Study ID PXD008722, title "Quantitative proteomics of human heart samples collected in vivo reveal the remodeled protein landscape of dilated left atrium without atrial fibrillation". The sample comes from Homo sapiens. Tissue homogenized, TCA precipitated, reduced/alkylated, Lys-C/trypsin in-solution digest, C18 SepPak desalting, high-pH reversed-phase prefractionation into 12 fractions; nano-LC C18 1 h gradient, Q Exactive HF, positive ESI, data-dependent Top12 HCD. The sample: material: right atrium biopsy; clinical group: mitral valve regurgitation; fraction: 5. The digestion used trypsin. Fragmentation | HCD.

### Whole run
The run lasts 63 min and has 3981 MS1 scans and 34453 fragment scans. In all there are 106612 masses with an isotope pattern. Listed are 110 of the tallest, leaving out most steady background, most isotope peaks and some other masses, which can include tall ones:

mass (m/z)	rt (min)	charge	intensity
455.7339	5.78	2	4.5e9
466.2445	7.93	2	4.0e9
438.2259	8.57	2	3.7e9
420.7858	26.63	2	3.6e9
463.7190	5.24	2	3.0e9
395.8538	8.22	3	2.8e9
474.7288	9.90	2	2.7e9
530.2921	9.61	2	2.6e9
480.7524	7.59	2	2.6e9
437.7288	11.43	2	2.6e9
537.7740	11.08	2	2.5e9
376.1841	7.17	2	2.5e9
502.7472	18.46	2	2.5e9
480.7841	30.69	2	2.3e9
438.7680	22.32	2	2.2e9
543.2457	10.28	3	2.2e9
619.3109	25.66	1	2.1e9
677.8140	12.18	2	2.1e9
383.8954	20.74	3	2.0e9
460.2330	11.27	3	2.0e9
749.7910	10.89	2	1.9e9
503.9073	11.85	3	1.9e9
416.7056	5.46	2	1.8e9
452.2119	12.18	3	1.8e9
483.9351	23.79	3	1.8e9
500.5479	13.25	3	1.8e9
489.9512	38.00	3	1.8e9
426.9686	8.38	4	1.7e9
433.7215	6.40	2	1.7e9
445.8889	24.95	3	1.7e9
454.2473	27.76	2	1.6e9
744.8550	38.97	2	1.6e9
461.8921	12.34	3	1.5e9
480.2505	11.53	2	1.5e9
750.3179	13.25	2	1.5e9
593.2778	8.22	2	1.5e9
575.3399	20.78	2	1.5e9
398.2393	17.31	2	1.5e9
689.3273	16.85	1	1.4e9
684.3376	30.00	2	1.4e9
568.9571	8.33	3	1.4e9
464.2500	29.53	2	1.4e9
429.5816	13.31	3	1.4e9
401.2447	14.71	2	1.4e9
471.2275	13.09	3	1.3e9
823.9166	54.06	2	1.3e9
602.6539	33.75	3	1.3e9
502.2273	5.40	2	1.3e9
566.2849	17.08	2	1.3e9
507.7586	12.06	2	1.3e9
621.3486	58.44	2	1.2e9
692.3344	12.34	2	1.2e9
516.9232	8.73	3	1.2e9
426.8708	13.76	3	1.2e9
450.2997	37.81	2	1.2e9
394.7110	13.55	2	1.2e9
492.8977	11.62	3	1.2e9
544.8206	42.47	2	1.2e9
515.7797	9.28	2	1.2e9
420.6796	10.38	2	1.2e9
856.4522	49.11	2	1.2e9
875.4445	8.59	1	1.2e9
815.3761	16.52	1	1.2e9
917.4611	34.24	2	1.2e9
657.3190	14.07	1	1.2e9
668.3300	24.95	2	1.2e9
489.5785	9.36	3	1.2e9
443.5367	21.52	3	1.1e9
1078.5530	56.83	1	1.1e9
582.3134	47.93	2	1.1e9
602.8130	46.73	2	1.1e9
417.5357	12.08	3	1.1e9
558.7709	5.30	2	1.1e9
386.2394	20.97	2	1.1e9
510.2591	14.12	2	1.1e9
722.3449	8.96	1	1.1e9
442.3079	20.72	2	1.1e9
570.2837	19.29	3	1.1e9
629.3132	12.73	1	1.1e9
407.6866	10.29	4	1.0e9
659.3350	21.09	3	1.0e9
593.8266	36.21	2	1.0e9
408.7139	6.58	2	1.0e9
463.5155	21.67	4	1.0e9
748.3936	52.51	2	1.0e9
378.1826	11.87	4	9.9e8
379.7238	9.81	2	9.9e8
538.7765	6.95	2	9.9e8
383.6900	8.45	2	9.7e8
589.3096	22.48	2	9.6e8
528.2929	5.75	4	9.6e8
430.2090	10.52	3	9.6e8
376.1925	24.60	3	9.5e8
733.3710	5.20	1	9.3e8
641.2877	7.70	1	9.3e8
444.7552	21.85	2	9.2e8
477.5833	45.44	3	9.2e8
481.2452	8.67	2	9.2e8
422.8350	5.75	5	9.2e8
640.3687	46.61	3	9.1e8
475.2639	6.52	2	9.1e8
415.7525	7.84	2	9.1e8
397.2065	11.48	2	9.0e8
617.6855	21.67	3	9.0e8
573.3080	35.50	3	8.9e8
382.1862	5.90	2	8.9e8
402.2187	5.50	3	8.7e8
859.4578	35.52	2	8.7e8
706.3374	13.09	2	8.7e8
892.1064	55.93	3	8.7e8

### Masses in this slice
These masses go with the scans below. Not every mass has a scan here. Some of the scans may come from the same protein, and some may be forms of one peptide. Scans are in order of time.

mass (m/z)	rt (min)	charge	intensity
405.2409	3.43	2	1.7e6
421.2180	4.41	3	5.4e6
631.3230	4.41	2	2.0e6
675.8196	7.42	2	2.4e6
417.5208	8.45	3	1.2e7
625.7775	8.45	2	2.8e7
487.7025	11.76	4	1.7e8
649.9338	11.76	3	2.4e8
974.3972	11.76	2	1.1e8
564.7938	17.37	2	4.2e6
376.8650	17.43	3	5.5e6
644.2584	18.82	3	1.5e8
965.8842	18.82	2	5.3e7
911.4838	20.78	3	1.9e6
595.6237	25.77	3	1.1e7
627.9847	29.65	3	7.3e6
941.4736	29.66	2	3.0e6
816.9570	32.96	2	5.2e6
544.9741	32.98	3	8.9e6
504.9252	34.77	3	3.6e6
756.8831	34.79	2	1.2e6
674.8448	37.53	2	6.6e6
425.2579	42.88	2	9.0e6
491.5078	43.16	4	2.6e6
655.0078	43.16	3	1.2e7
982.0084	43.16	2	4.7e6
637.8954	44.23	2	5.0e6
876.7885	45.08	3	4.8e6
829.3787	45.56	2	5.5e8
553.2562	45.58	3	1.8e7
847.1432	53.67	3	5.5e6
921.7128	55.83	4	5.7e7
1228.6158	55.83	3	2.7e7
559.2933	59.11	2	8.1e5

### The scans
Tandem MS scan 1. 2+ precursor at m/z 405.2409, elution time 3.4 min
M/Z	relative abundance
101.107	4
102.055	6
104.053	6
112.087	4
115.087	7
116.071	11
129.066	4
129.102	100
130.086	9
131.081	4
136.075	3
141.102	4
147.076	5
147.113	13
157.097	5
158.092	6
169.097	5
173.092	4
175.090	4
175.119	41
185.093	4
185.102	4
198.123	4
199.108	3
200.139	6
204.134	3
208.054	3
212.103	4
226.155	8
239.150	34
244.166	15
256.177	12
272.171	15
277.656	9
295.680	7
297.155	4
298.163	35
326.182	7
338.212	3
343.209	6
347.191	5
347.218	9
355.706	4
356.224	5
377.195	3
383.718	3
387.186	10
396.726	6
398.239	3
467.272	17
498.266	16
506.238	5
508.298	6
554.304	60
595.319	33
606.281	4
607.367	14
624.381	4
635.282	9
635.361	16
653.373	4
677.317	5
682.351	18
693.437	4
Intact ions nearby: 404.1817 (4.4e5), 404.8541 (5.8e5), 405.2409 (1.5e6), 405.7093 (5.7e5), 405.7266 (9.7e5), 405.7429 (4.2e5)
Matched peaks: none
Match: none found

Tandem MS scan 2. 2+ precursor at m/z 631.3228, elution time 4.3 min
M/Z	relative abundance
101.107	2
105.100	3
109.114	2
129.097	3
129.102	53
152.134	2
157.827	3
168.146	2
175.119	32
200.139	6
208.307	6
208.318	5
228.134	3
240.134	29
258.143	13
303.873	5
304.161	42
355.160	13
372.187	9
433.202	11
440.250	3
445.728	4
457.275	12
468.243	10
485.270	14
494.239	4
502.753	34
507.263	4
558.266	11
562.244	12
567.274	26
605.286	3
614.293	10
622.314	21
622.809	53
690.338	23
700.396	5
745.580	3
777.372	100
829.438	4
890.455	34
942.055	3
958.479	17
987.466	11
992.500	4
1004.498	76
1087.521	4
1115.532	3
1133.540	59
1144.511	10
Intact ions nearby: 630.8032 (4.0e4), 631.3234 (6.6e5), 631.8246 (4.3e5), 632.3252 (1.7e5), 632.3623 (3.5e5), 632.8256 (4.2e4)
Matched peaks:
- 101.107: a(1)
- 175.119: y(1)
- 200.139: internal NI-CO
- 228.134: internal NI
- 240.134: b(2)-H2O
- 258.143: b(2)
- 304.161: y(2)
- 355.160: b(3)-NH3
- 372.187: b(3)
- 433.202: y(3)
- 445.728: y(7)++
- 457.275: a(4)
- 468.243: b(4)-NH3
- 485.270: b(4)
- 494.239: y(8)-NH3++
- 502.753: y(8)++
- 558.266: y(9)-H2O++
- 562.244: y(4)
- 567.274: y(9)++
- 622.314: prec-H2O++
- 622.809: prec-NH3++
- 690.338: y(5)
- 700.396: b(6)
- 777.372: y(6)
- 829.438: b(7)
- 890.455: y(7)
- 958.479: b(8)
- 987.466: y(8)-NH3
- 1004.498: y(8)
- 1087.521: b(9)
- 1115.532: y(9)-H2O
- 1133.540: y(9)
Match: KENISKEEER, very high, 99%

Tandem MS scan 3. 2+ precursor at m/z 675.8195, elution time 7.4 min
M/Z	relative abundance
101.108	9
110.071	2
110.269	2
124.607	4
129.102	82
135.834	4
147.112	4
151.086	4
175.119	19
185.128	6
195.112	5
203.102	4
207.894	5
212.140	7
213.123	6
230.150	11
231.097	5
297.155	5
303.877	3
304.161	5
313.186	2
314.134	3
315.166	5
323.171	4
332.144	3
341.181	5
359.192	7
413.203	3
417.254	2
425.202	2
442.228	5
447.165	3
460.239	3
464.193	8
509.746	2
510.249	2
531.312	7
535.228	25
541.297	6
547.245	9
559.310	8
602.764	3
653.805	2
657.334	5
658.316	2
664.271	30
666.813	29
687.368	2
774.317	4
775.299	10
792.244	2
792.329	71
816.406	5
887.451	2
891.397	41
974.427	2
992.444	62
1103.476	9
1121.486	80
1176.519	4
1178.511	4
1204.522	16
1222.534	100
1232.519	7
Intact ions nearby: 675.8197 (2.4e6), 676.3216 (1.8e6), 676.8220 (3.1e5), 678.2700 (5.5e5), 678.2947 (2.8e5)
Matched peaks:
- 101.108: a(1)
- 175.119: y(1)
- 203.102: internal TE-CO
- 212.140: b(2)-H2O
- 213.123: b(2)-NH3
- 230.150: b(2)
- 231.097: internal TE
- 304.161: y(2)
- 314.134: internal TET-H2O
- 332.144: internal TET
- 341.181: b(3)-H2O
- 359.192: b(3)
- 442.228: b(4)-H2O
- 447.165: y(3)-NH3
- 460.239: b(4)
- 464.193: y(3)
- 531.312: a(5)
- 535.228: y(4)
- 541.297: b(5)-H2O
- 559.310: b(5)
- 602.764: y(10)-H2O++
- 664.271: y(5)
- 666.813: prec-H2O++
- 687.368: b(6)
- 774.317: y(6)-H2O
- 775.299: y(6)-NH3
- 792.329: y(6)
- 816.406: b(7)
- 887.451: b(8)
- 891.397: y(7)
- 974.427: y(8)-H2O
- 992.444: y(8)
- 1103.476: y(9)-H2O
- 1121.486: y(9)
- 1176.519: b(10)
- 1204.522: y(10)-H2O
- 1222.534: y(10)
Match: KTETVQEAC(cam)ER, very high, 99%

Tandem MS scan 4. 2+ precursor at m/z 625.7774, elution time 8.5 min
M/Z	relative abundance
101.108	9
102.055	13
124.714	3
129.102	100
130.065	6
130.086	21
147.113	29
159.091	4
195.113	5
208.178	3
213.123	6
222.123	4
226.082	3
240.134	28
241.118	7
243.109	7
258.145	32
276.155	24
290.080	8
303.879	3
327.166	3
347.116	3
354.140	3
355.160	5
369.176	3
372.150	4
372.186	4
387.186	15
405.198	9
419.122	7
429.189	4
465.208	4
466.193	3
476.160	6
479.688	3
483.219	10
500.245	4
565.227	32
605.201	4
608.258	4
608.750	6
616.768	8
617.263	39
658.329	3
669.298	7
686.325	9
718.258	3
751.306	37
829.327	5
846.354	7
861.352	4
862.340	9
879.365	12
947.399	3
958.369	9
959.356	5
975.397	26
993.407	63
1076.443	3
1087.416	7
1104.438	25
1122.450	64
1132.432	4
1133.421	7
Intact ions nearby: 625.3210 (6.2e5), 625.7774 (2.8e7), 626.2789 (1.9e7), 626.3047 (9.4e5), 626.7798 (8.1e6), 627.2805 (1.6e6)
Matched peaks:
- 101.108: a(1)
- 102.055: imm(E)
- 129.102: y(1)-H2O
- 130.086: y(1)-NH3
- 147.113: y(1)
- 159.091: imm(W)
- 240.134: b(2)-H2O
- 241.118: b(2)-NH3
- 243.109: internal NQ
- 258.145: b(2)
- 276.155: y(2)
- 290.080: internal C(cam)E
- 347.116: internal WC(cam)
- 354.140: internal ENQ-H2O
- 355.160: b(3)-NH3
- 372.150: internal ENQ
- 372.186: b(3)
- 387.186: y(3)-H2O
- 405.198: y(3)
- 419.122: internal C(cam)EE
- 429.189: internal NQW
- 476.160: internal WC(cam)E
- 479.688: b(7)-NH3++
- 483.219: b(4)-NH3
- 500.245: b(4)
- 565.227: y(4)
- 605.201: internal WC(cam)EE
- 616.768: prec-H2O++
- 617.263: prec-NH3++
- 658.329: a(5)
- 669.298: b(5)-NH3
- 686.325: b(5)
- 751.306: y(5)
- 829.327: b(6)-NH3
- 846.354: b(6)
- 861.352: y(6)-H2O
- 862.340: y(6)-NH3
- 879.365: y(6)
- 947.399: a(7)
- 958.369: b(7)-NH3
- 975.397: b(7)
- 993.407: y(7)
- 1076.443: a(8)
- 1087.416: b(8)-NH3
- 1104.438: b(8)
- 1122.450: y(8)
Match: KENQWC(cam)EEK, very high, 99%

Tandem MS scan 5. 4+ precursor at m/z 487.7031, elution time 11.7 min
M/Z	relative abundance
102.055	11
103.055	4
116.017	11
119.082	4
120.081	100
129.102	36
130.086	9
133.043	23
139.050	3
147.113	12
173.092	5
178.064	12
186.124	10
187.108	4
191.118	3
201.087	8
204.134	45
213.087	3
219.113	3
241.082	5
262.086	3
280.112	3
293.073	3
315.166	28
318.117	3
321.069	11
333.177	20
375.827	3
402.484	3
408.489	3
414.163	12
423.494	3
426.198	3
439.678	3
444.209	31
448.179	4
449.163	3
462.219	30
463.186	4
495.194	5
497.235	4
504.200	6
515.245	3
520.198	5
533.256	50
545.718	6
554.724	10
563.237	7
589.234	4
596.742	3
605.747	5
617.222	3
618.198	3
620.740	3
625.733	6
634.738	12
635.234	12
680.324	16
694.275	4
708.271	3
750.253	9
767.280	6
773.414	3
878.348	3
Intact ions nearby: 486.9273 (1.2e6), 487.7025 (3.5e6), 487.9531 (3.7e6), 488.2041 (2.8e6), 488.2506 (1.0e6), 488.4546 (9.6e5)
Matched peaks:
- 102.055: imm(E)
- 120.081: imm(F)
- 129.102: y(1)-H2O
- 130.086: y(1)-NH3
- 133.043: a(1)
- 147.113: y(1)
- 173.092: internal AE-CO
- 186.124: y(2)-H2O
- 187.108: y(2)-NH3
- 191.118: internal FA-CO
- 201.087: internal AE
- 204.134: y(2)
- 219.113: internal FA
- 262.086: internal TC(cam)
- 293.073: a(2)
- 315.166: y(3)-H2O
- 318.117: b(5)++
- 321.069: b(2)
- 333.177: y(3)
- 423.494: b(10)+++
- 439.678: b(7)++
- 444.209: y(4)-H2O
- 449.163: b(3)
- 462.219: y(4)
- 495.194: b(8)-H2O++
- 504.200: b(8)++
- 515.245: y(5)-H2O
- 520.198: b(4)
- 533.256: y(5)
- 545.718: b(9)-H2O++
- 554.724: b(9)++
- 617.222: b(5)-H2O
- 618.198: b(5)-NH3
- 625.733: b(10)-H2O++
- 634.738: b(10)++
- 635.234: b(5)
- 680.324: y(6)
- 708.271: b(11)++
- 750.253: b(6)
- 878.348: b(7)
Match: C(cam)C(cam)KADDKETC(cam)FAEEGK, very high, 99%

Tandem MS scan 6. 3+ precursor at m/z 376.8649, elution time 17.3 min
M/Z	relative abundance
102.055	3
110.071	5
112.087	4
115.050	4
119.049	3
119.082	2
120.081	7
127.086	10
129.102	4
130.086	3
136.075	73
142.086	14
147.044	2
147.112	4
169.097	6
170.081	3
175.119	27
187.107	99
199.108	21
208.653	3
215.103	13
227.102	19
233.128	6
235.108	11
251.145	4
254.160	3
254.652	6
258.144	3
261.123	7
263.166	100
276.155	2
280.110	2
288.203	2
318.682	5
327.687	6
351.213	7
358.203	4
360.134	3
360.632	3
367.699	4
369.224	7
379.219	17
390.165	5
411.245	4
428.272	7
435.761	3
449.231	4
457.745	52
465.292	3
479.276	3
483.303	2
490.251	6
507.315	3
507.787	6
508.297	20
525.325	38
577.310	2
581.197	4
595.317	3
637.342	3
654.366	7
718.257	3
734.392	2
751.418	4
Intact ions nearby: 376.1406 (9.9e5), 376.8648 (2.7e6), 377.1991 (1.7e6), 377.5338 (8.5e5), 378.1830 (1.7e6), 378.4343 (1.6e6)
Matched peaks:
- 102.055: imm(E)
- 112.087: imm(R-NH3)
- 136.075: imm(Y)
- 175.119: y(1)
- 187.107: a(2)
- 199.108: internal PE-CO
- 215.103: b(2)
- 227.102: internal PE
- 233.128: internal YP-CO
- 251.145: y(6)+++
- 254.160: internal PR
- 254.652: y(4)-NH3++
- 261.123: internal YP
- 263.166: y(4)++
- 318.682: y(5)-H2O++
- 327.687: y(5)++
- 351.213: internal PPR
- 367.699: y(6)-NH3++
- 390.165: internal YPE
- 411.245: y(3)-NH3
- 428.272: y(3)
- 449.231: y(7)-NH3++
- 457.745: y(7)++
- 507.315: y(4)-H2O
- 508.297: y(4)-NH3
- 525.325: y(4)
- 577.310: internal PEPPR
- 637.342: y(5)-NH3
- 654.366: y(5)
- 734.392: y(6)-NH3
- 751.418: y(6)
Match: DVYPEPPRR, very high, 99%

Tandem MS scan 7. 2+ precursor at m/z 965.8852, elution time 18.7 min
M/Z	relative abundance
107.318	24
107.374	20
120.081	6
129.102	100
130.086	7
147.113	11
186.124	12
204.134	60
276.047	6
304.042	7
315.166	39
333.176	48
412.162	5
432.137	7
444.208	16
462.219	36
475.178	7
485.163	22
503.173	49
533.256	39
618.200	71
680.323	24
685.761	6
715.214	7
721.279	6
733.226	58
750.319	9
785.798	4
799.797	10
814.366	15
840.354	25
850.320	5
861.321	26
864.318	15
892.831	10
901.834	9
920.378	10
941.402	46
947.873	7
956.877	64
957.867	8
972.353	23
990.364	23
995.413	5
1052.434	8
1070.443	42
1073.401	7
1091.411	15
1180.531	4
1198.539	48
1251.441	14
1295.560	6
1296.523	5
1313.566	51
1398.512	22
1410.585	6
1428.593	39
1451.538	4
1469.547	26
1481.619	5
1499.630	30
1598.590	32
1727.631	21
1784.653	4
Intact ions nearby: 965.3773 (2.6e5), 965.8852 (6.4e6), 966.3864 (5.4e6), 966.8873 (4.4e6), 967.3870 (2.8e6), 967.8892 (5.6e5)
Compared with scan 5, this peptide measures about 17.03 Da lighter. Recurring here: scan 5's y(1), y(2), y(3), y(4), y(5) and y(6). Moved by the same mass: that scan's b(2) to 304.042, b(3) to 432.137, b(4) to 503.173, b(5) to 618.200, b(6) to 733.226.
Matched peaks:
- 120.081: imm(F)
- 129.102: y(1)-H2O
- 130.086: y(1)-NH3
- 147.113: y(1)
- 186.124: y(2)-H2O
- 204.134: y(2)
- 276.047: a(2)
- 304.042: b(2)
- 315.166: y(3)-H2O
- 333.176: y(3)
- 432.137: b(3)
- 444.208: y(4)-H2O
- 462.219: y(4)
- 475.178: a(4)
- 485.163: b(4)-H2O
- 503.173: b(4)
- 533.256: y(5)
- 618.200: b(5)
- 680.323: y(6)
- 715.214: b(6)-H2O
- 733.226: b(6)
- 750.319: y(13)++
- 799.797: b(13)++
- 814.366: y(14)++
- 840.354: y(7)
- 861.321: b(7)
- 864.318: b(14)++
- 892.831: b(15)++
- 941.402: y(8)
- 956.877: prec-H2O++
- 972.353: b(8)-H2O
- 990.364: b(8)
- 1052.434: y(9)-H2O
- 1070.443: y(9)
- 1073.401: b(9)-H2O
- 1091.411: b(9)
- 1180.531: y(10)-H2O
- 1198.539: y(10)
- 1251.441: b(10)
- 1295.560: y(11)-H2O
- 1313.566: y(11)
- 1398.512: b(11)
- 1410.585: y(12)-H2O
- 1428.593: y(12)
- 1451.538: b(12)-H2O
- 1469.547: b(12)
- 1481.619: y(13)-H2O
- 1499.630: y(13)
- 1598.590: b(13)
- 1727.631: b(14)
- 1784.653: b(15)
Match: C(pyrocam)C(cam)KADDKETC(cam)FAEEGK, high, 90%

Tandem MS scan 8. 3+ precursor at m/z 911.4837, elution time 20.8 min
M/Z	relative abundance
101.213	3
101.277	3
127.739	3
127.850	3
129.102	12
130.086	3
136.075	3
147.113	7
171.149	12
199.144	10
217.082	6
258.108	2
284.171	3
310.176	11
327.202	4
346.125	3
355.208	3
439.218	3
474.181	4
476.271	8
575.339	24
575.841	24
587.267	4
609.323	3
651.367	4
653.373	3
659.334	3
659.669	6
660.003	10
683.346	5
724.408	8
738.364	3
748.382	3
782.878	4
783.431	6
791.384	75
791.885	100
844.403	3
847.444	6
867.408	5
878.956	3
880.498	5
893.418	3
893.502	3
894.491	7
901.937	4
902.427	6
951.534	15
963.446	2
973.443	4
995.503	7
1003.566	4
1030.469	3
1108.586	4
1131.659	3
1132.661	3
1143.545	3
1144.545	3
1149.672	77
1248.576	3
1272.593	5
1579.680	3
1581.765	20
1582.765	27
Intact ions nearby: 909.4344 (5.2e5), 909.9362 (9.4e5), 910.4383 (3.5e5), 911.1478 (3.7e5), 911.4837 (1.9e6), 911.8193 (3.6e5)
Matched peaks: none
Match: unknown

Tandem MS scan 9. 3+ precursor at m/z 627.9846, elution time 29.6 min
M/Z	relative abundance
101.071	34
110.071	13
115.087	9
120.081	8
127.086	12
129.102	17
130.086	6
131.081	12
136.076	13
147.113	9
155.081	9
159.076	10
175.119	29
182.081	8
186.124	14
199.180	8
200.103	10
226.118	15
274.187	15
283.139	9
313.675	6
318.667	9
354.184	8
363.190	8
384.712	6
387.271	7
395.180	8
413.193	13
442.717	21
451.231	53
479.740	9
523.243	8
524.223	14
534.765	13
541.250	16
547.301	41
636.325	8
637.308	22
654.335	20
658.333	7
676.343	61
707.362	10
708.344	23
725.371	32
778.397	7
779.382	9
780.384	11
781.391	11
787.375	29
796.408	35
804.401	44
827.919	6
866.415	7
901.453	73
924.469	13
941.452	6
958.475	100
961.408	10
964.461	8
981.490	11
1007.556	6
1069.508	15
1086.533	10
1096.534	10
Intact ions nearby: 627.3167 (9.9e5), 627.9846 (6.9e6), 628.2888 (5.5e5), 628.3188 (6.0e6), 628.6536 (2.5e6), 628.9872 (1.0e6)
Matched peaks:
- 101.071: a(1)
- 110.071: imm(H)
- 120.081: imm(F)
- 127.086: internal GP-CO
- 155.081: internal GP
- 175.119: y(1)
- 200.103: internal AQ
- 226.118: internal PQ
- 274.187: y(2)
- 283.139: internal QGP
- 318.667: b(5)-H2O++
- 354.184: b(6)-H2O++
- 363.190: b(6)++
- 387.271: y(3)
- 395.180: b(3)-H2O
- 413.193: b(3)
- 442.717: y(7)-NH3++
- 451.231: y(7)++
- 479.740: y(8)++
- 523.243: b(4)-H2O
- 524.223: b(4)-NH3
- 534.765: y(9)-H2O++
- 541.250: b(4)
- 547.301: y(4)
- 636.325: b(5)-H2O
- 637.308: b(5)-NH3
- 654.335: b(5)
- 658.333: y(5)-H2O
- 676.343: y(5)
- 707.362: b(6)-H2O
- 708.344: b(6)-NH3
- 725.371: b(6)
- 778.397: b(7)-H2O
- 779.382: b(7)-NH3
- 787.375: y(6)-NH3
- 796.408: b(7)
- 804.401: y(6)
- 901.453: y(7)
- 924.469: b(8)
- 941.452: y(8)-NH3
- 958.475: y(8)
- 964.461: b(9)-NH3
- 981.490: b(9)
- 1069.508: y(9)-NH3
- 1086.533: y(9)
Match: QFHQLAAQGPQEC(cam)LVR, very high, 99%

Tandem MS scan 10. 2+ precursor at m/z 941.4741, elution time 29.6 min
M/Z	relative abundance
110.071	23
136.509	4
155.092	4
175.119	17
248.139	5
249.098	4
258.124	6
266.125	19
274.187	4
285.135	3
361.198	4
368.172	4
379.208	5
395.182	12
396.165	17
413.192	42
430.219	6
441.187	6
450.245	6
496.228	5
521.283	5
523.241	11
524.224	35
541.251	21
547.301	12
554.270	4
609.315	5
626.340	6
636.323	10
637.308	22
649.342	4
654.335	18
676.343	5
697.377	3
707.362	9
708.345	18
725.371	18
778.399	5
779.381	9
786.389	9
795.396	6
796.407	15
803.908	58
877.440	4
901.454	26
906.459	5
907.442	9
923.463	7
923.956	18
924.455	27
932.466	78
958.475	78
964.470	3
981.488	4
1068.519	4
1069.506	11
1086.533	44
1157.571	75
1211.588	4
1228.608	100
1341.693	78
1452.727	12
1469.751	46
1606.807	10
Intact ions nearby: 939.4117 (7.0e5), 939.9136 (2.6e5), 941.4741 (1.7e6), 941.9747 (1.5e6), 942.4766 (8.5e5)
The same neutral mass as scan 9, in a different charge state and at about the same time. Recurring here: that scan's b(9), y(1), y(2), y(4), y(5), y(7), y(8) and y(9).
Matched peaks:
- 110.071: imm(H)
- 175.119: y(1)
- 248.139: a(2)
- 258.124: b(2)-H2O
- 266.125: internal HQ
- 274.187: y(2)
- 285.135: internal FH
- 379.208: internal HQL
- 395.182: b(3)-H2O
- 396.165: b(3)-NH3
- 413.192: b(3)
- 450.245: internal HQLA
- 523.241: b(4)-H2O
- 524.224: b(4)-NH3
- 541.251: b(4)
- 547.301: y(4)
- 626.340: a(5)
- 636.323: b(5)-H2O
- 637.308: b(5)-NH3
- 654.335: b(5)
- 676.343: y(5)
- 697.377: a(6)
- 707.362: b(6)-H2O
- 708.345: b(6)-NH3
- 725.371: b(6)
- 778.399: b(7)-H2O
- 779.381: b(7)-NH3
- 786.389: y(6)-H2O
- 795.396: y(14)-NH3++
- 796.407: b(7)
- 803.908: y(14)++
- 877.440: y(15)++
- 901.454: y(7)
- 906.459: b(8)-H2O
- 907.442: b(8)-NH3
- 932.466: prec-H2O++
- 958.475: y(8)
- 964.470: b(9)-NH3
- 981.488: b(9)
- 1068.519: y(9)-H2O
- 1069.506: y(9)-NH3
- 1086.533: y(9)
- 1157.571: y(10)
- 1211.588: y(11)-NH3
- 1228.608: y(11)
- 1341.693: y(12)
- 1452.727: y(13)-NH3
- 1469.751: y(13)
- 1606.807: y(14)
Match: QFHQLAAQGPQEC(cam)LVR, very high, 99%

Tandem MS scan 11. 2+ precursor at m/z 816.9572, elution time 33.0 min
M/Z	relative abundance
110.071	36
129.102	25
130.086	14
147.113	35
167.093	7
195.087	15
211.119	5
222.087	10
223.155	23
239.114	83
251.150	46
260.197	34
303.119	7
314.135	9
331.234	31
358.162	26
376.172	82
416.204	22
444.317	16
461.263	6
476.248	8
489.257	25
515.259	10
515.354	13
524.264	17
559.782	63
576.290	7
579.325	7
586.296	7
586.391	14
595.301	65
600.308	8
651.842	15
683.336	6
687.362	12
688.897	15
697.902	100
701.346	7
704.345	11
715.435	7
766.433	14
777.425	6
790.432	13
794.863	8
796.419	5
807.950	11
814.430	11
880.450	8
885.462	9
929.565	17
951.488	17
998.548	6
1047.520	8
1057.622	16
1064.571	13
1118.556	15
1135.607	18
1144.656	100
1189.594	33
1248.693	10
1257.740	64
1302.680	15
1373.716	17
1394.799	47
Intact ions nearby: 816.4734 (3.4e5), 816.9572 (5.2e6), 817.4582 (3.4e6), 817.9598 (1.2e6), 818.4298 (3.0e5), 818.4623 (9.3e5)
Matched peaks:
- 110.071: imm(H)
- 129.102: y(1)-H2O
- 130.086: y(1)-NH3
- 147.113: y(1)
- 211.119: a(2)
- 223.155: internal HL-CO
- 239.114: b(2)
- 251.150: internal HL
- 260.197: y(2)
- 331.234: y(3)
- 358.162: b(3)-H2O
- 376.172: b(3)
- 444.317: y(4)
- 461.263: a(4)
- 489.257: b(4)
- 515.259: b(9)-H2O++
- 515.354: y(5)
- 524.264: b(9)++
- 559.782: b(10)++
- 576.290: b(5)
- 586.296: b(11)-H2O++
- 586.391: y(6)
- 595.301: b(11)++
- 651.842: b(12)++
- 687.362: b(13)++
- 688.897: y(13)-H2O++
- 697.902: y(13)++
- 704.345: b(6)
- 715.435: y(7)
- 766.433: y(14)++
- 807.950: prec-H2O++
- 929.565: y(9)
- 1047.520: b(9)
- 1057.622: y(10)
- 1118.556: b(10)
- 1144.656: y(11)
- 1189.594: b(11)
- 1257.740: y(12)
- 1302.680: b(12)
- 1373.716: b(13)
- 1394.799: y(13)
Match: THHLSQITEAALALK, very high, 99%

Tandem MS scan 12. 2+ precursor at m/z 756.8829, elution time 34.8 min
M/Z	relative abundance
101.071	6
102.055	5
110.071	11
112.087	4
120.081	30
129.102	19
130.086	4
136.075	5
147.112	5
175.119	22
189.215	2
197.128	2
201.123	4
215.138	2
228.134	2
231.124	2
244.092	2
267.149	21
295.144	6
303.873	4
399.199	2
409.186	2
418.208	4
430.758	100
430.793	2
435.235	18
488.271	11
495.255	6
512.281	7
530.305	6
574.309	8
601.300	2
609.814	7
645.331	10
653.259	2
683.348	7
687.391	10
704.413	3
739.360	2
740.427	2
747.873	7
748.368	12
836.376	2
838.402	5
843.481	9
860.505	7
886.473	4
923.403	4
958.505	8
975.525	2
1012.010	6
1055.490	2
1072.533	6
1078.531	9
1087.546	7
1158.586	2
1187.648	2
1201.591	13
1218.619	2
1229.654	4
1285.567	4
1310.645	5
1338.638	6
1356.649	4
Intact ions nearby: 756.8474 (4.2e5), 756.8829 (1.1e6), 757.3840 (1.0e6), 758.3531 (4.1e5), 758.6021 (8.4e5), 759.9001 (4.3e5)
Matched peaks:
- 102.055: imm(E)
- 112.087: imm(R-NH3)
- 120.081: imm(F)
- 136.075: imm(Y)
- 175.119: y(1)
- 244.092: internal NE
- 267.149: a(2)
- 295.144: b(2)
- 409.186: b(3)
- 418.208: y(3)-NH3
- 430.758: y(7)++
- 435.235: y(3)
- 488.271: y(8)++
- 530.305: internal IRPY
- 574.309: y(4)-NH3
- 601.300: y(10)-NH3++
- 609.814: y(10)++
- 653.259: b(5)
- 683.348: y(11)++
- 687.391: y(5)-NH3
- 704.413: y(5)
- 747.873: prec-H2O++
- 748.368: prec-NH3++
- 843.481: y(7)-NH3
- 860.505: y(7)
- 958.505: y(8)-NH3
- 1078.531: b(9)
- 1087.546: y(9)-NH3
- 1201.591: y(10)-NH3
- 1218.619: y(10)
- 1310.645: a(11)
- 1338.638: b(11)
Match: FFNEDGVIRPYR, very high, 99%

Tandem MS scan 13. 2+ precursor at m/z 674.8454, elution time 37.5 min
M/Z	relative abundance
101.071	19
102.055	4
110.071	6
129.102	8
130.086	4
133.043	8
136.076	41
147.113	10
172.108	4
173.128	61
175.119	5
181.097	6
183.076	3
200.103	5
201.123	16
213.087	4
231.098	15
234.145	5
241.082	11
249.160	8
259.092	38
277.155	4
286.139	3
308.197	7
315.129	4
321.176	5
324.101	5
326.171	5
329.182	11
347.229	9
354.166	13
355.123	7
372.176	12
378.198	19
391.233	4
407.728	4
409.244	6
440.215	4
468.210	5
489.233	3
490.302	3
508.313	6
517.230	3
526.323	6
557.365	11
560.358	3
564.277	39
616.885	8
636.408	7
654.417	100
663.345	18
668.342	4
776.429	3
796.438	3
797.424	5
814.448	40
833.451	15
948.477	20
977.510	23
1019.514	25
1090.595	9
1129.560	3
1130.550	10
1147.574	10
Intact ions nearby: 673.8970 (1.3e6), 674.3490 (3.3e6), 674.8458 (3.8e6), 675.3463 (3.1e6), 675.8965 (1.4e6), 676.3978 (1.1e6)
Matched peaks:
- 102.055: a(1)
- 129.102: y(1)-H2O
- 130.086: y(1)-NH3
- 133.043: imm(C(cam))
- 136.076: imm(Y)
- 147.113: y(1)
- 173.128: internal TV-CO
- 201.123: internal TV
- 231.098: a(2)
- 241.082: b(2)-H2O
- 249.160: internal LY-CO
- 259.092: b(2)
- 277.155: internal LY
- 308.197: internal PPI
- 324.101: internal YC(cam)
- 347.229: y(3)
- 354.166: b(3)-H2O
- 372.176: b(3)
- 407.728: y(7)++
- 409.244: internal PPIT
- 508.313: internal PPITV
- 517.230: b(4)-H2O
- 557.365: y(5)
- 636.408: y(6)-H2O
- 654.417: y(6)
- 796.438: y(7)-H2O
- 797.424: y(7)-NH3
- 814.448: y(7)
- 977.510: y(8)
- 1090.595: y(9)
Match: EELYC(cam)PPITVK, very high, 99%

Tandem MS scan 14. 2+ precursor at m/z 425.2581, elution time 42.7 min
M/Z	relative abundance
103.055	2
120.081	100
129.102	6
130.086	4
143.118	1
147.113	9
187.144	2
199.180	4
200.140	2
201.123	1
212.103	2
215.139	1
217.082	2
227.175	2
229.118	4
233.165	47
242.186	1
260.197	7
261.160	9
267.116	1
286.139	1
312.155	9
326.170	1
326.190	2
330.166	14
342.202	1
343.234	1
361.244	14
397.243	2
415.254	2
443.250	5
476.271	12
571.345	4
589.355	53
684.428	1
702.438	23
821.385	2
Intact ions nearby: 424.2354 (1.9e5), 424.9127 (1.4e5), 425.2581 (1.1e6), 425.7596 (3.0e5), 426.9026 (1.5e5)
Matched peaks:
- 120.081: imm(F)
- 129.102: y(1)-H2O
- 130.086: y(1)-NH3
- 147.113: y(1)
- 187.144: internal TL-CO
- 199.180: internal LL-CO
- 201.123: internal LD-CO
- 215.139: internal TL
- 217.082: internal DT
- 227.175: internal LL
- 229.118: internal LD
- 233.165: a(2)
- 242.186: y(2)-H2O
- 260.197: y(2)
- 261.160: b(2)
- 312.155: internal LDT-H2O
- 330.166: internal LDT
- 342.202: internal LLD
- 343.234: y(3)-H2O
- 361.244: y(3)
- 443.250: internal LLDT
- 476.271: y(4)
- 571.345: y(5)-H2O
- 589.355: y(5)
- 684.428: y(6)-H2O
- 702.438: y(6)
Match: FLLDTLK, moderate, 80% / FILDTLK, very low, 15%

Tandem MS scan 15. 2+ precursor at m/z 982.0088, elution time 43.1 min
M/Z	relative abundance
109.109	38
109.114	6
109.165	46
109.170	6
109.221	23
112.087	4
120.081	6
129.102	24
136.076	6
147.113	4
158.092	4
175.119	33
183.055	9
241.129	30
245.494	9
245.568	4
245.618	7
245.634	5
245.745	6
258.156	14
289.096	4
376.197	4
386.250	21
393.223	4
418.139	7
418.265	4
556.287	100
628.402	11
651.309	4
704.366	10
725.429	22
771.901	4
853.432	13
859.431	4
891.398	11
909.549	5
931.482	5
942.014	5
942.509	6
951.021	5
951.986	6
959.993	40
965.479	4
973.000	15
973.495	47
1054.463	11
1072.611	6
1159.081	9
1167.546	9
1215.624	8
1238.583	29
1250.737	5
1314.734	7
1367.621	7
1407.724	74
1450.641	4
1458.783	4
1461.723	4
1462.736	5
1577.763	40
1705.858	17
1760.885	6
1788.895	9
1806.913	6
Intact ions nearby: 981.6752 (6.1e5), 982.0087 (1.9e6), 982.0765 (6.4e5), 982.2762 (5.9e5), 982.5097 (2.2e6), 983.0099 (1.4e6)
Matched peaks:
- 112.087: imm(R-NH3)
- 120.081: imm(F)
- 136.076: imm(Y)
- 158.092: y(1)-NH3
- 175.119: y(1)
- 241.129: b(2)-NH3
- 258.156: b(2)
- 376.197: y(3)-NH3
- 386.250: b(3)
- 393.223: y(3)
- 556.287: y(4)
- 704.366: b(12)++
- 725.429: b(6)
- 853.432: y(14)++
- 859.431: b(14)++
- 891.398: y(7)
- 909.549: b(8)
- 931.482: y(15)++
- 973.000: prec-H2O++
- 973.495: prec-NH3++
- 1054.463: y(8)
- 1072.611: b(9)
- 1167.546: y(9)
- 1238.583: y(10)
- 1367.621: y(11)
- 1407.724: b(12)
- 1577.763: y(13)
- 1705.858: y(14)
- 1788.895: b(15)
Match: TRKPLEALYGYDYFAR, very high, 99%

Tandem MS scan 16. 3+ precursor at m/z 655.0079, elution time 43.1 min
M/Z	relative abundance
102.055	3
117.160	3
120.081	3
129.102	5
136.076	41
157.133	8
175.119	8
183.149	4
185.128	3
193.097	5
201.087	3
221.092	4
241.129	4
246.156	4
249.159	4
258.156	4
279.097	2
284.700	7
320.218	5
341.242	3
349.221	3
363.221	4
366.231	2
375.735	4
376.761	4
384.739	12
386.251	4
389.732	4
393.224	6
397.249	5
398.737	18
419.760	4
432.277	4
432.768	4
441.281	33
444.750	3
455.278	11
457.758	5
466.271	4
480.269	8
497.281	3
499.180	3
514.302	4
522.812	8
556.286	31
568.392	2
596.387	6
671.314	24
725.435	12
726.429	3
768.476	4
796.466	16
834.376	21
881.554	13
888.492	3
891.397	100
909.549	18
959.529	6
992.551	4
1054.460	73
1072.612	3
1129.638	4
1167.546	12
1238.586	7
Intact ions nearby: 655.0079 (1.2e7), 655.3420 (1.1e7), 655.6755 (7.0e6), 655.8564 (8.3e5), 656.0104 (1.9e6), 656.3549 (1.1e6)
The same neutral mass as scan 15, in a different charge state and at about the same time. Shared peaks include scan 15's b(9), y(1), y(3), y(4), y(7), y(8), y(9) and y(10).
Matched peaks:
- 102.055: imm(E)
- 120.081: imm(F)
- 136.076: imm(Y)
- 157.133: internal AL-CO
- 175.119: y(1)
- 185.128: internal AL
- 193.097: internal YG-CO
- 201.087: internal EA
- 221.092: internal YG
- 241.129: b(2)-NH3
- 246.156: y(2)
- 258.156: b(2)
- 279.097: internal YD
- 363.221: b(6)++
- 386.251: b(3)
- 389.732: b(7)-H2O++
- 393.224: y(3)
- 398.737: b(7)++
- 455.278: b(8)++
- 499.180: internal YGYD
- 556.286: y(4)
- 568.392: a(5)
- 596.387: b(5)
- 671.314: y(5)
- 725.435: b(6)
- 768.476: a(7)
- 796.466: b(7)
- 834.376: y(6)
- 881.554: a(8)
- 891.397: y(7)
- 909.549: b(8)
- 1054.460: y(8)
- 1072.612: b(9)
- 1129.638: b(10)
- 1167.546: y(9)
- 1238.586: y(10)
Match: TRKPLEALYGYDYFAR, very high, 99%

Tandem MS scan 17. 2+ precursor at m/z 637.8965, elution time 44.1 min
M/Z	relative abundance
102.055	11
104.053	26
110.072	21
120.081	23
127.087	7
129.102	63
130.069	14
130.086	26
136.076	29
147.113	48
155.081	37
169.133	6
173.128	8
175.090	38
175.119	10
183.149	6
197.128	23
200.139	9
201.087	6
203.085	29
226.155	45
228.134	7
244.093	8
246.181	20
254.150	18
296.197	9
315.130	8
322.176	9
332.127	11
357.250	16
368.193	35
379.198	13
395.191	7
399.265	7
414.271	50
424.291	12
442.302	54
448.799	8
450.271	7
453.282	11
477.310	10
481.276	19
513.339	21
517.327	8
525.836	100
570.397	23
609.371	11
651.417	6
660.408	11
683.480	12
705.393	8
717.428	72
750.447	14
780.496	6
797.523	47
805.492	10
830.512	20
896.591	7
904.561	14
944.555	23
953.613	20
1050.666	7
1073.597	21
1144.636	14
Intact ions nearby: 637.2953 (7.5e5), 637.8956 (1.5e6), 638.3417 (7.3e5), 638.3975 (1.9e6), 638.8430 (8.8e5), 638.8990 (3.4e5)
Matched peaks:
- 129.102: y(1)-H2O
- 130.086: y(1)-NH3
- 147.113: y(1)
- 197.128: a(2)
- 246.181: y(2)
- 254.150: internal PGV
- 296.197: internal PVV
- 322.176: b(3)
- 368.193: internal PGVN
- 379.198: b(4)
- 399.265: y(7)++
- 424.291: y(4)-H2O
- 442.302: y(4)
- 448.799: y(8)++
- 453.282: internal NIKP
- 477.310: y(9)++
- 481.276: internal PGVNI
- 517.327: y(10)-NH3++
- 525.836: y(10)++
- 570.397: y(5)
- 609.371: internal PGVNIK
- 683.480: y(6)
- 705.393: b(7)
- 780.496: y(7)-NH3
- 797.523: y(7)
- 896.591: y(8)
- 953.613: y(9)
- 1050.666: y(10)
Match: (pyro)-QLPGVNIKPVVK, very high, 99%
Likely interfering peptide: MAENLGFVGPLK (2+), giving b(2) 203.085, b(3) 332.127, y(3) 357.250, y(4) 414.271, y(5) 513.339, y(6) 660.408, y(7) 717.428, y(8) 830.512, y(9) 944.555, y(10) 1073.597, y(11) 1144.636

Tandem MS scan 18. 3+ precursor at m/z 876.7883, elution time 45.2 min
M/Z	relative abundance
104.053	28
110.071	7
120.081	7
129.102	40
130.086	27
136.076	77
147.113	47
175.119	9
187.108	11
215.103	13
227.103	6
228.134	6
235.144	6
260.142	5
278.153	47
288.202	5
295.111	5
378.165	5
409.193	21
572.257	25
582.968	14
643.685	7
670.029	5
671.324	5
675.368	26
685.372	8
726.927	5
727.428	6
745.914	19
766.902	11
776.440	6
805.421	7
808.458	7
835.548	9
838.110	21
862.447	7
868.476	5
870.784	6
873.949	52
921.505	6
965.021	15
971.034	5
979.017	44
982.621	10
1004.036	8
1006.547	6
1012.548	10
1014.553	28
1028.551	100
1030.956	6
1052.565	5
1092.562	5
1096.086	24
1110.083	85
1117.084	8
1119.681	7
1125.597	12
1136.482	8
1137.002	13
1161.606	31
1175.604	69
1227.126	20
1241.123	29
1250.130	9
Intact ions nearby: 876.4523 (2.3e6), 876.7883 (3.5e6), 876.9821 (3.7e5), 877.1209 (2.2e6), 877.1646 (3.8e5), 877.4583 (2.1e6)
Matched peaks:
- 104.053: imm(M)
- 129.102: y(1)-H2O
- 130.086: y(1)-NH3
- 136.076: imm(Y)
- 147.113: y(1)
- 187.108: a(2)
- 215.103: b(2)
- 227.103: internal PE
- 228.134: internal VQ
- 260.142: y(2)-H2O
- 278.153: y(2)
- 295.111: internal YM
- 378.165: b(3)
- 409.193: y(3)
- 572.257: y(4)
- 671.324: y(5)
- 838.110: y(21)+++
- 870.784: prec-NH3+++
- 873.949: b(15)++
- 979.017: b(17)++
- 1004.036: y(17)-NH3++
- 1012.548: y(17)++
- 1028.551: b(18)++
- 1092.562: y(9)
- 1110.083: b(19)++
- 1117.084: y(19)-NH3++
- 1125.597: y(19)++
- 1175.604: b(20)++
- 1241.123: b(21)++
Match: DVYPEPPRRTPVQPNPIVYMMK as its M+1 isotope, high, 90%

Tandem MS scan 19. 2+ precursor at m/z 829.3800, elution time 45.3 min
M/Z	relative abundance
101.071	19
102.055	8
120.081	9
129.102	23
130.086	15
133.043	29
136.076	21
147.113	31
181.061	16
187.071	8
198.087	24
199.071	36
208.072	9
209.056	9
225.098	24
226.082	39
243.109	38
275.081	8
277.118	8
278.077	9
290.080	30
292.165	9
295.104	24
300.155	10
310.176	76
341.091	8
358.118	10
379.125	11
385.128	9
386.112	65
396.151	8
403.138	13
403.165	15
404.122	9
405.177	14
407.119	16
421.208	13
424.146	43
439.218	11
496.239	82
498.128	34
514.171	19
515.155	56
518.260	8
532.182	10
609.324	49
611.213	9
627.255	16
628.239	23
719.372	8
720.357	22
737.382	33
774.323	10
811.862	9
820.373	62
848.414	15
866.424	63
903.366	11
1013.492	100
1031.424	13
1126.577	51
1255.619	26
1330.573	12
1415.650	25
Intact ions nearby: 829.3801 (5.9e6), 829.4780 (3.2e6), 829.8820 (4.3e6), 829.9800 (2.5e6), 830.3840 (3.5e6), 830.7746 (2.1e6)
Matched peaks:
- 101.071: a(1)
- 102.055: imm(E)
- 120.081: imm(F)
- 129.102: y(1)-H2O
- 130.086: y(1)-NH3
- 133.043: imm(C(cam))
- 136.076: imm(Y)
- 147.113: y(1)
- 187.071: internal GE
- 225.098: b(2)-H2O
- 226.082: b(2)-NH3
- 243.109: b(2)
- 275.081: internal NC(cam)
- 277.118: internal FE
- 290.080: internal C(cam)E
- 292.165: y(2)-H2O
- 300.155: internal LGE
- 310.176: y(2)
- 385.128: b(3)-H2O
- 386.112: b(3)-NH3
- 403.138: b(3)
- 403.165: internal C(cam)EL
- 404.122: internal NC(cam)E
- 405.177: internal FEQ
- 421.208: y(3)-H2O
- 439.218: y(3)
- 496.239: y(4)
- 514.171: b(4)-H2O
- 515.155: b(4)-NH3
- 518.260: internal LFEQ
- 532.182: b(4)
- 609.324: y(5)
- 627.255: b(5)-H2O
- 628.239: b(5)-NH3
- 719.372: y(6)-H2O
- 720.357: y(6)-NH3
- 737.382: y(6)
- 774.323: b(6)-H2O
- 820.373: prec-H2O++
- 848.414: y(7)-H2O
- 866.424: y(7)
- 903.366: b(7)-H2O
- 1013.492: y(8)
- 1031.424: b(8)-H2O
- 1126.577: y(9)
- 1255.619: y(10)
- 1330.573: b(11)-H2O
- 1415.650: y(11)
Match: QNC(cam)ELFEQLGEYK, very high, 99%

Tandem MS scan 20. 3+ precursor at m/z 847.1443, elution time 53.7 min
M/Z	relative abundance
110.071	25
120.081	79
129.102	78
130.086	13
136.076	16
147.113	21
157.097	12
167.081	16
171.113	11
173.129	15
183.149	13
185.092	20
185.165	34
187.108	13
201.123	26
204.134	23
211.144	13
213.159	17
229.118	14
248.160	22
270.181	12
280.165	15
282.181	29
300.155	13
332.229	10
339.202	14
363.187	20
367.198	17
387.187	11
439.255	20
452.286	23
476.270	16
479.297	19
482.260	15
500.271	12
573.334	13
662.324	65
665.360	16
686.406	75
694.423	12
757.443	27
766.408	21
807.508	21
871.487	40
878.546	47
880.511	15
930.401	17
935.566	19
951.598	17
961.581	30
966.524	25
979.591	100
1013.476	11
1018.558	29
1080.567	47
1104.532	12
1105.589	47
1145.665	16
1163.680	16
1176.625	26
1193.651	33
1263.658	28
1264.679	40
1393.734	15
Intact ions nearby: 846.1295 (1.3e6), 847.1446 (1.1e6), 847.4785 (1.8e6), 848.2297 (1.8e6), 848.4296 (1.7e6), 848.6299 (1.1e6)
Matched peaks:
- 120.081: imm(F)
- 129.102: y(1)-H2O
- 130.086: y(1)-NH3
- 147.113: y(1)
- 157.097: internal PS-CO
- 167.081: internal PS-H2O
- 173.129: internal SL-CO
- 183.149: internal PL-CO
- 185.092: internal PS
- 185.165: internal VL-CO
- 201.123: internal SL
- 211.144: internal PL
- 213.159: internal VL
- 229.118: internal EV
- 248.160: y(2)
- 282.181: internal APL
- 339.202: b(6)-NH3++
- 363.187: y(3)
- 439.255: internal PLLD
- 476.270: y(4)
- 573.334: b(11)-H2O++
- 686.406: y(6)
- 694.423: b(6)
- 757.443: y(7)
- 807.508: b(7)
- 871.487: y(8)
- 878.546: b(8)
- 951.598: a(9)
- 961.581: b(9)-H2O
- 979.591: b(9)
- 1018.558: y(9)
- 1105.589: y(10)
- 1145.665: b(11)-H2O
- 1163.680: b(11)
- 1176.625: y(11)
- 1263.658: y(12)
Match: VPLREVLATPSLSASFNAPLLDTK, very high, 99%

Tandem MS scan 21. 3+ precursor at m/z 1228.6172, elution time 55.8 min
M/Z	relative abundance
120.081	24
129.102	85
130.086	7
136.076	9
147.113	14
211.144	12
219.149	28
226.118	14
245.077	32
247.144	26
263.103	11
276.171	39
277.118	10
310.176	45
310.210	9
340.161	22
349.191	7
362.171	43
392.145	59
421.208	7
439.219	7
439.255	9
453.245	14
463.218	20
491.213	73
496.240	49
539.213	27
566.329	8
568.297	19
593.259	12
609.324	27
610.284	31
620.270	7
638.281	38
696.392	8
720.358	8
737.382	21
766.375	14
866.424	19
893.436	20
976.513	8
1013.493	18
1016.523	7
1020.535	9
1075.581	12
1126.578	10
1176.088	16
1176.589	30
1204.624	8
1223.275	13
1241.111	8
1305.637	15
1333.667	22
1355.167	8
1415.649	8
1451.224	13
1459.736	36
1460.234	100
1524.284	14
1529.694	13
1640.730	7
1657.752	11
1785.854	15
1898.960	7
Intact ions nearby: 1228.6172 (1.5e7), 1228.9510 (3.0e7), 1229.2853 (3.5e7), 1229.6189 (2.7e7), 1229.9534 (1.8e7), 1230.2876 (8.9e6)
Against scan 19, this peptide measures about 2026.08 Da heavier. The peaks in common include scan 19's y(3), y(4), y(5), y(6), y(7), y(8), y(9) and y(11).
Matched peaks:
- 120.081: imm(F)
- 129.102: y(1)-H2O
- 130.086: y(1)-NH3
- 136.076: imm(Y)
- 147.113: y(1)
- 211.144: internal PL
- 219.149: a(2)
- 226.118: internal PQ
- 245.077: internal DE
- 247.144: b(2)
- 263.103: internal FD
- 276.171: internal FK
- 277.118: internal EF
- 310.176: y(2)
- 310.210: internal PLV
- 340.161: internal PQN
- 362.171: b(3)
- 392.145: internal FDE
- 421.208: y(3)-H2O
- 439.219: y(3)
- 439.255: internal PLVE
- 453.245: internal PQNL
- 463.218: a(4)
- 491.213: b(4)
- 496.240: y(4)
- 539.213: internal FDEF
- 566.329: internal PQNLI
- 568.297: internal PLVEE
- 609.324: y(5)
- 610.284: a(5)
- 620.270: b(5)-H2O
- 638.281: b(5)
- 720.358: y(6)-NH3
- 737.382: y(6)
- 766.375: b(6)
- 866.424: y(7)
- 976.513: b(8)
- 1013.493: y(8)
- 1075.581: b(9)
- 1126.578: y(9)
- 1176.088: y(19)++
- 1176.589: y(19)++ 13C
- 1204.624: b(10)
- 1333.667: b(11)
- 1415.649: y(11)
- 1451.224: y(24)-NH3++
- 1459.736: y(24)++
- 1460.234: y(24)++ 13C
- 1529.694: y(12)
- 1640.730: y(13)-NH3
- 1657.752: y(13)
- 1785.854: y(14)
Match: VFDEFKPLVEEPQNLIKQNC(cam)ELFEQLGEYK, very high, 99%

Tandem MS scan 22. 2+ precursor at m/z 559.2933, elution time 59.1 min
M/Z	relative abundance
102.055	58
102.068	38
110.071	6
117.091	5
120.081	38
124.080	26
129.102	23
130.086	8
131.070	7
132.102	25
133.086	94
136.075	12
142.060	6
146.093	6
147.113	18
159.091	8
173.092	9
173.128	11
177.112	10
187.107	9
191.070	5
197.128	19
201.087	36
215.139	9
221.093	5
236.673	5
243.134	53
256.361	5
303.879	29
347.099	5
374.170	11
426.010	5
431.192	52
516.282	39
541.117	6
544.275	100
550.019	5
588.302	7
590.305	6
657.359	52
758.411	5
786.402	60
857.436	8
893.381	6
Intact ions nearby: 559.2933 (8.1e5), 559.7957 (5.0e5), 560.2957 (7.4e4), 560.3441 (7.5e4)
Matched peaks: none
Match: not identified

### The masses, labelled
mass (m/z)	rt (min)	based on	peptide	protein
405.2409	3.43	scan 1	unassigned	-
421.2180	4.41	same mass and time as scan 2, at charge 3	KENISKEEER	ABCB7
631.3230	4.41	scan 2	KENISKEEER	ABCB7
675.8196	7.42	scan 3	KTETVQEAC(cam)ER	DFFA
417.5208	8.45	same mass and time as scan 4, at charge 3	KENQWC(cam)EEK	SKP1
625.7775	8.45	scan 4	KENQWC(cam)EEK	SKP1
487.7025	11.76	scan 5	C(cam)C(cam)KADDKETC(cam)FAEEGK	ALB
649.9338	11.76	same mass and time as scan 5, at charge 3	C(cam)C(cam)KADDKETC(cam)FAEEGK	ALB
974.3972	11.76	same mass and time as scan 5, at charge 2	C(cam)C(cam)KADDKETC(cam)FAEEGK	ALB
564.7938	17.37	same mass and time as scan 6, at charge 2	DVYPEPPRR	NDUFB10
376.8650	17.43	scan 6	DVYPEPPRR	NDUFB10
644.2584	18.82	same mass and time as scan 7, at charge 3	C(pyrocam)C(cam)KADDKETC(cam)FAEEGK	ALB
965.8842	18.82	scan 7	C(pyrocam)C(cam)KADDKETC(cam)FAEEGK	ALB
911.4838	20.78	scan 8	unassigned	-
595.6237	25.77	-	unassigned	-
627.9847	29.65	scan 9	QFHQLAAQGPQEC(cam)LVR	DYSF
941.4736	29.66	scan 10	QFHQLAAQGPQEC(cam)LVR	DYSF
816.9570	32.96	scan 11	THHLSQITEAALALK	DYSF
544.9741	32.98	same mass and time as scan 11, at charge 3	THHLSQITEAALALK	DYSF
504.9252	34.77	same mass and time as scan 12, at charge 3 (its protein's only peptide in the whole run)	FFNEDGVIRPYR	VPS13A (rests on one peptide)
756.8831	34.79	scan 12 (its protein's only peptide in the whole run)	FFNEDGVIRPYR	VPS13A (rests on one peptide)
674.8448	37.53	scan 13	EELYC(cam)PPITVK	DYSF
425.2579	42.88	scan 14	FLLDTLK (I or L uncertain)	EPHX2 (or a close relative)
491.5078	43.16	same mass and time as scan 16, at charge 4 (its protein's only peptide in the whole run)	TRKPLEALYGYDYFAR	BPHL (rests on one peptide)
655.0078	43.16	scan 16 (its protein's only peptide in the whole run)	TRKPLEALYGYDYFAR	BPHL (rests on one peptide)
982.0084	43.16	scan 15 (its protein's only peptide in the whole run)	TRKPLEALYGYDYFAR	BPHL (rests on one peptide)
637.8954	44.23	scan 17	(pyro)-QLPGVNIKPVVK	DYSF
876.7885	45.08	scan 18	DVYPEPPRRTPVQPNPIVYMMK as its M+1 isotope	NDUFB10
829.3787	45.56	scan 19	QNC(cam)ELFEQLGEYK	ALB
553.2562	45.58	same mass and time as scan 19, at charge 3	QNC(cam)ELFEQLGEYK	ALB
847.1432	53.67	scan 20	VPLREVLATPSLSASFNAPLLDTK	DYSF
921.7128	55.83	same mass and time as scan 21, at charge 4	VFDEFKPLVEEPQNLIKQNC(cam)ELFEQLGEYK	ALB
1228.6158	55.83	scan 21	VFDEFKPLVEEPQNLIKQNC(cam)ELFEQLGEYK	ALB
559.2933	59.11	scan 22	unassigned	-

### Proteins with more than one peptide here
- Scans 5, 7, 19 and 21: 3 peptides of Albumin (ALB, P02768). These scans cover residues 397-426 and 582-597 of its 609 residues.
- Scans 6 and 18: 2 peptides of NADH dehydrogenase [ubiquinone] 1 beta subcomplex subunit 10 (NDUFB10, O96000). These scans cover residues 8-29 of its 172 residues.
- Scans 9, 10, 11, 13, 17 and 20: 5 peptides of Dysferlin (DYSF, O75923). These scans cover residues 86-109, 231-242, 745-759, 1394-1404 and 1566-1581 of its 2080 residues.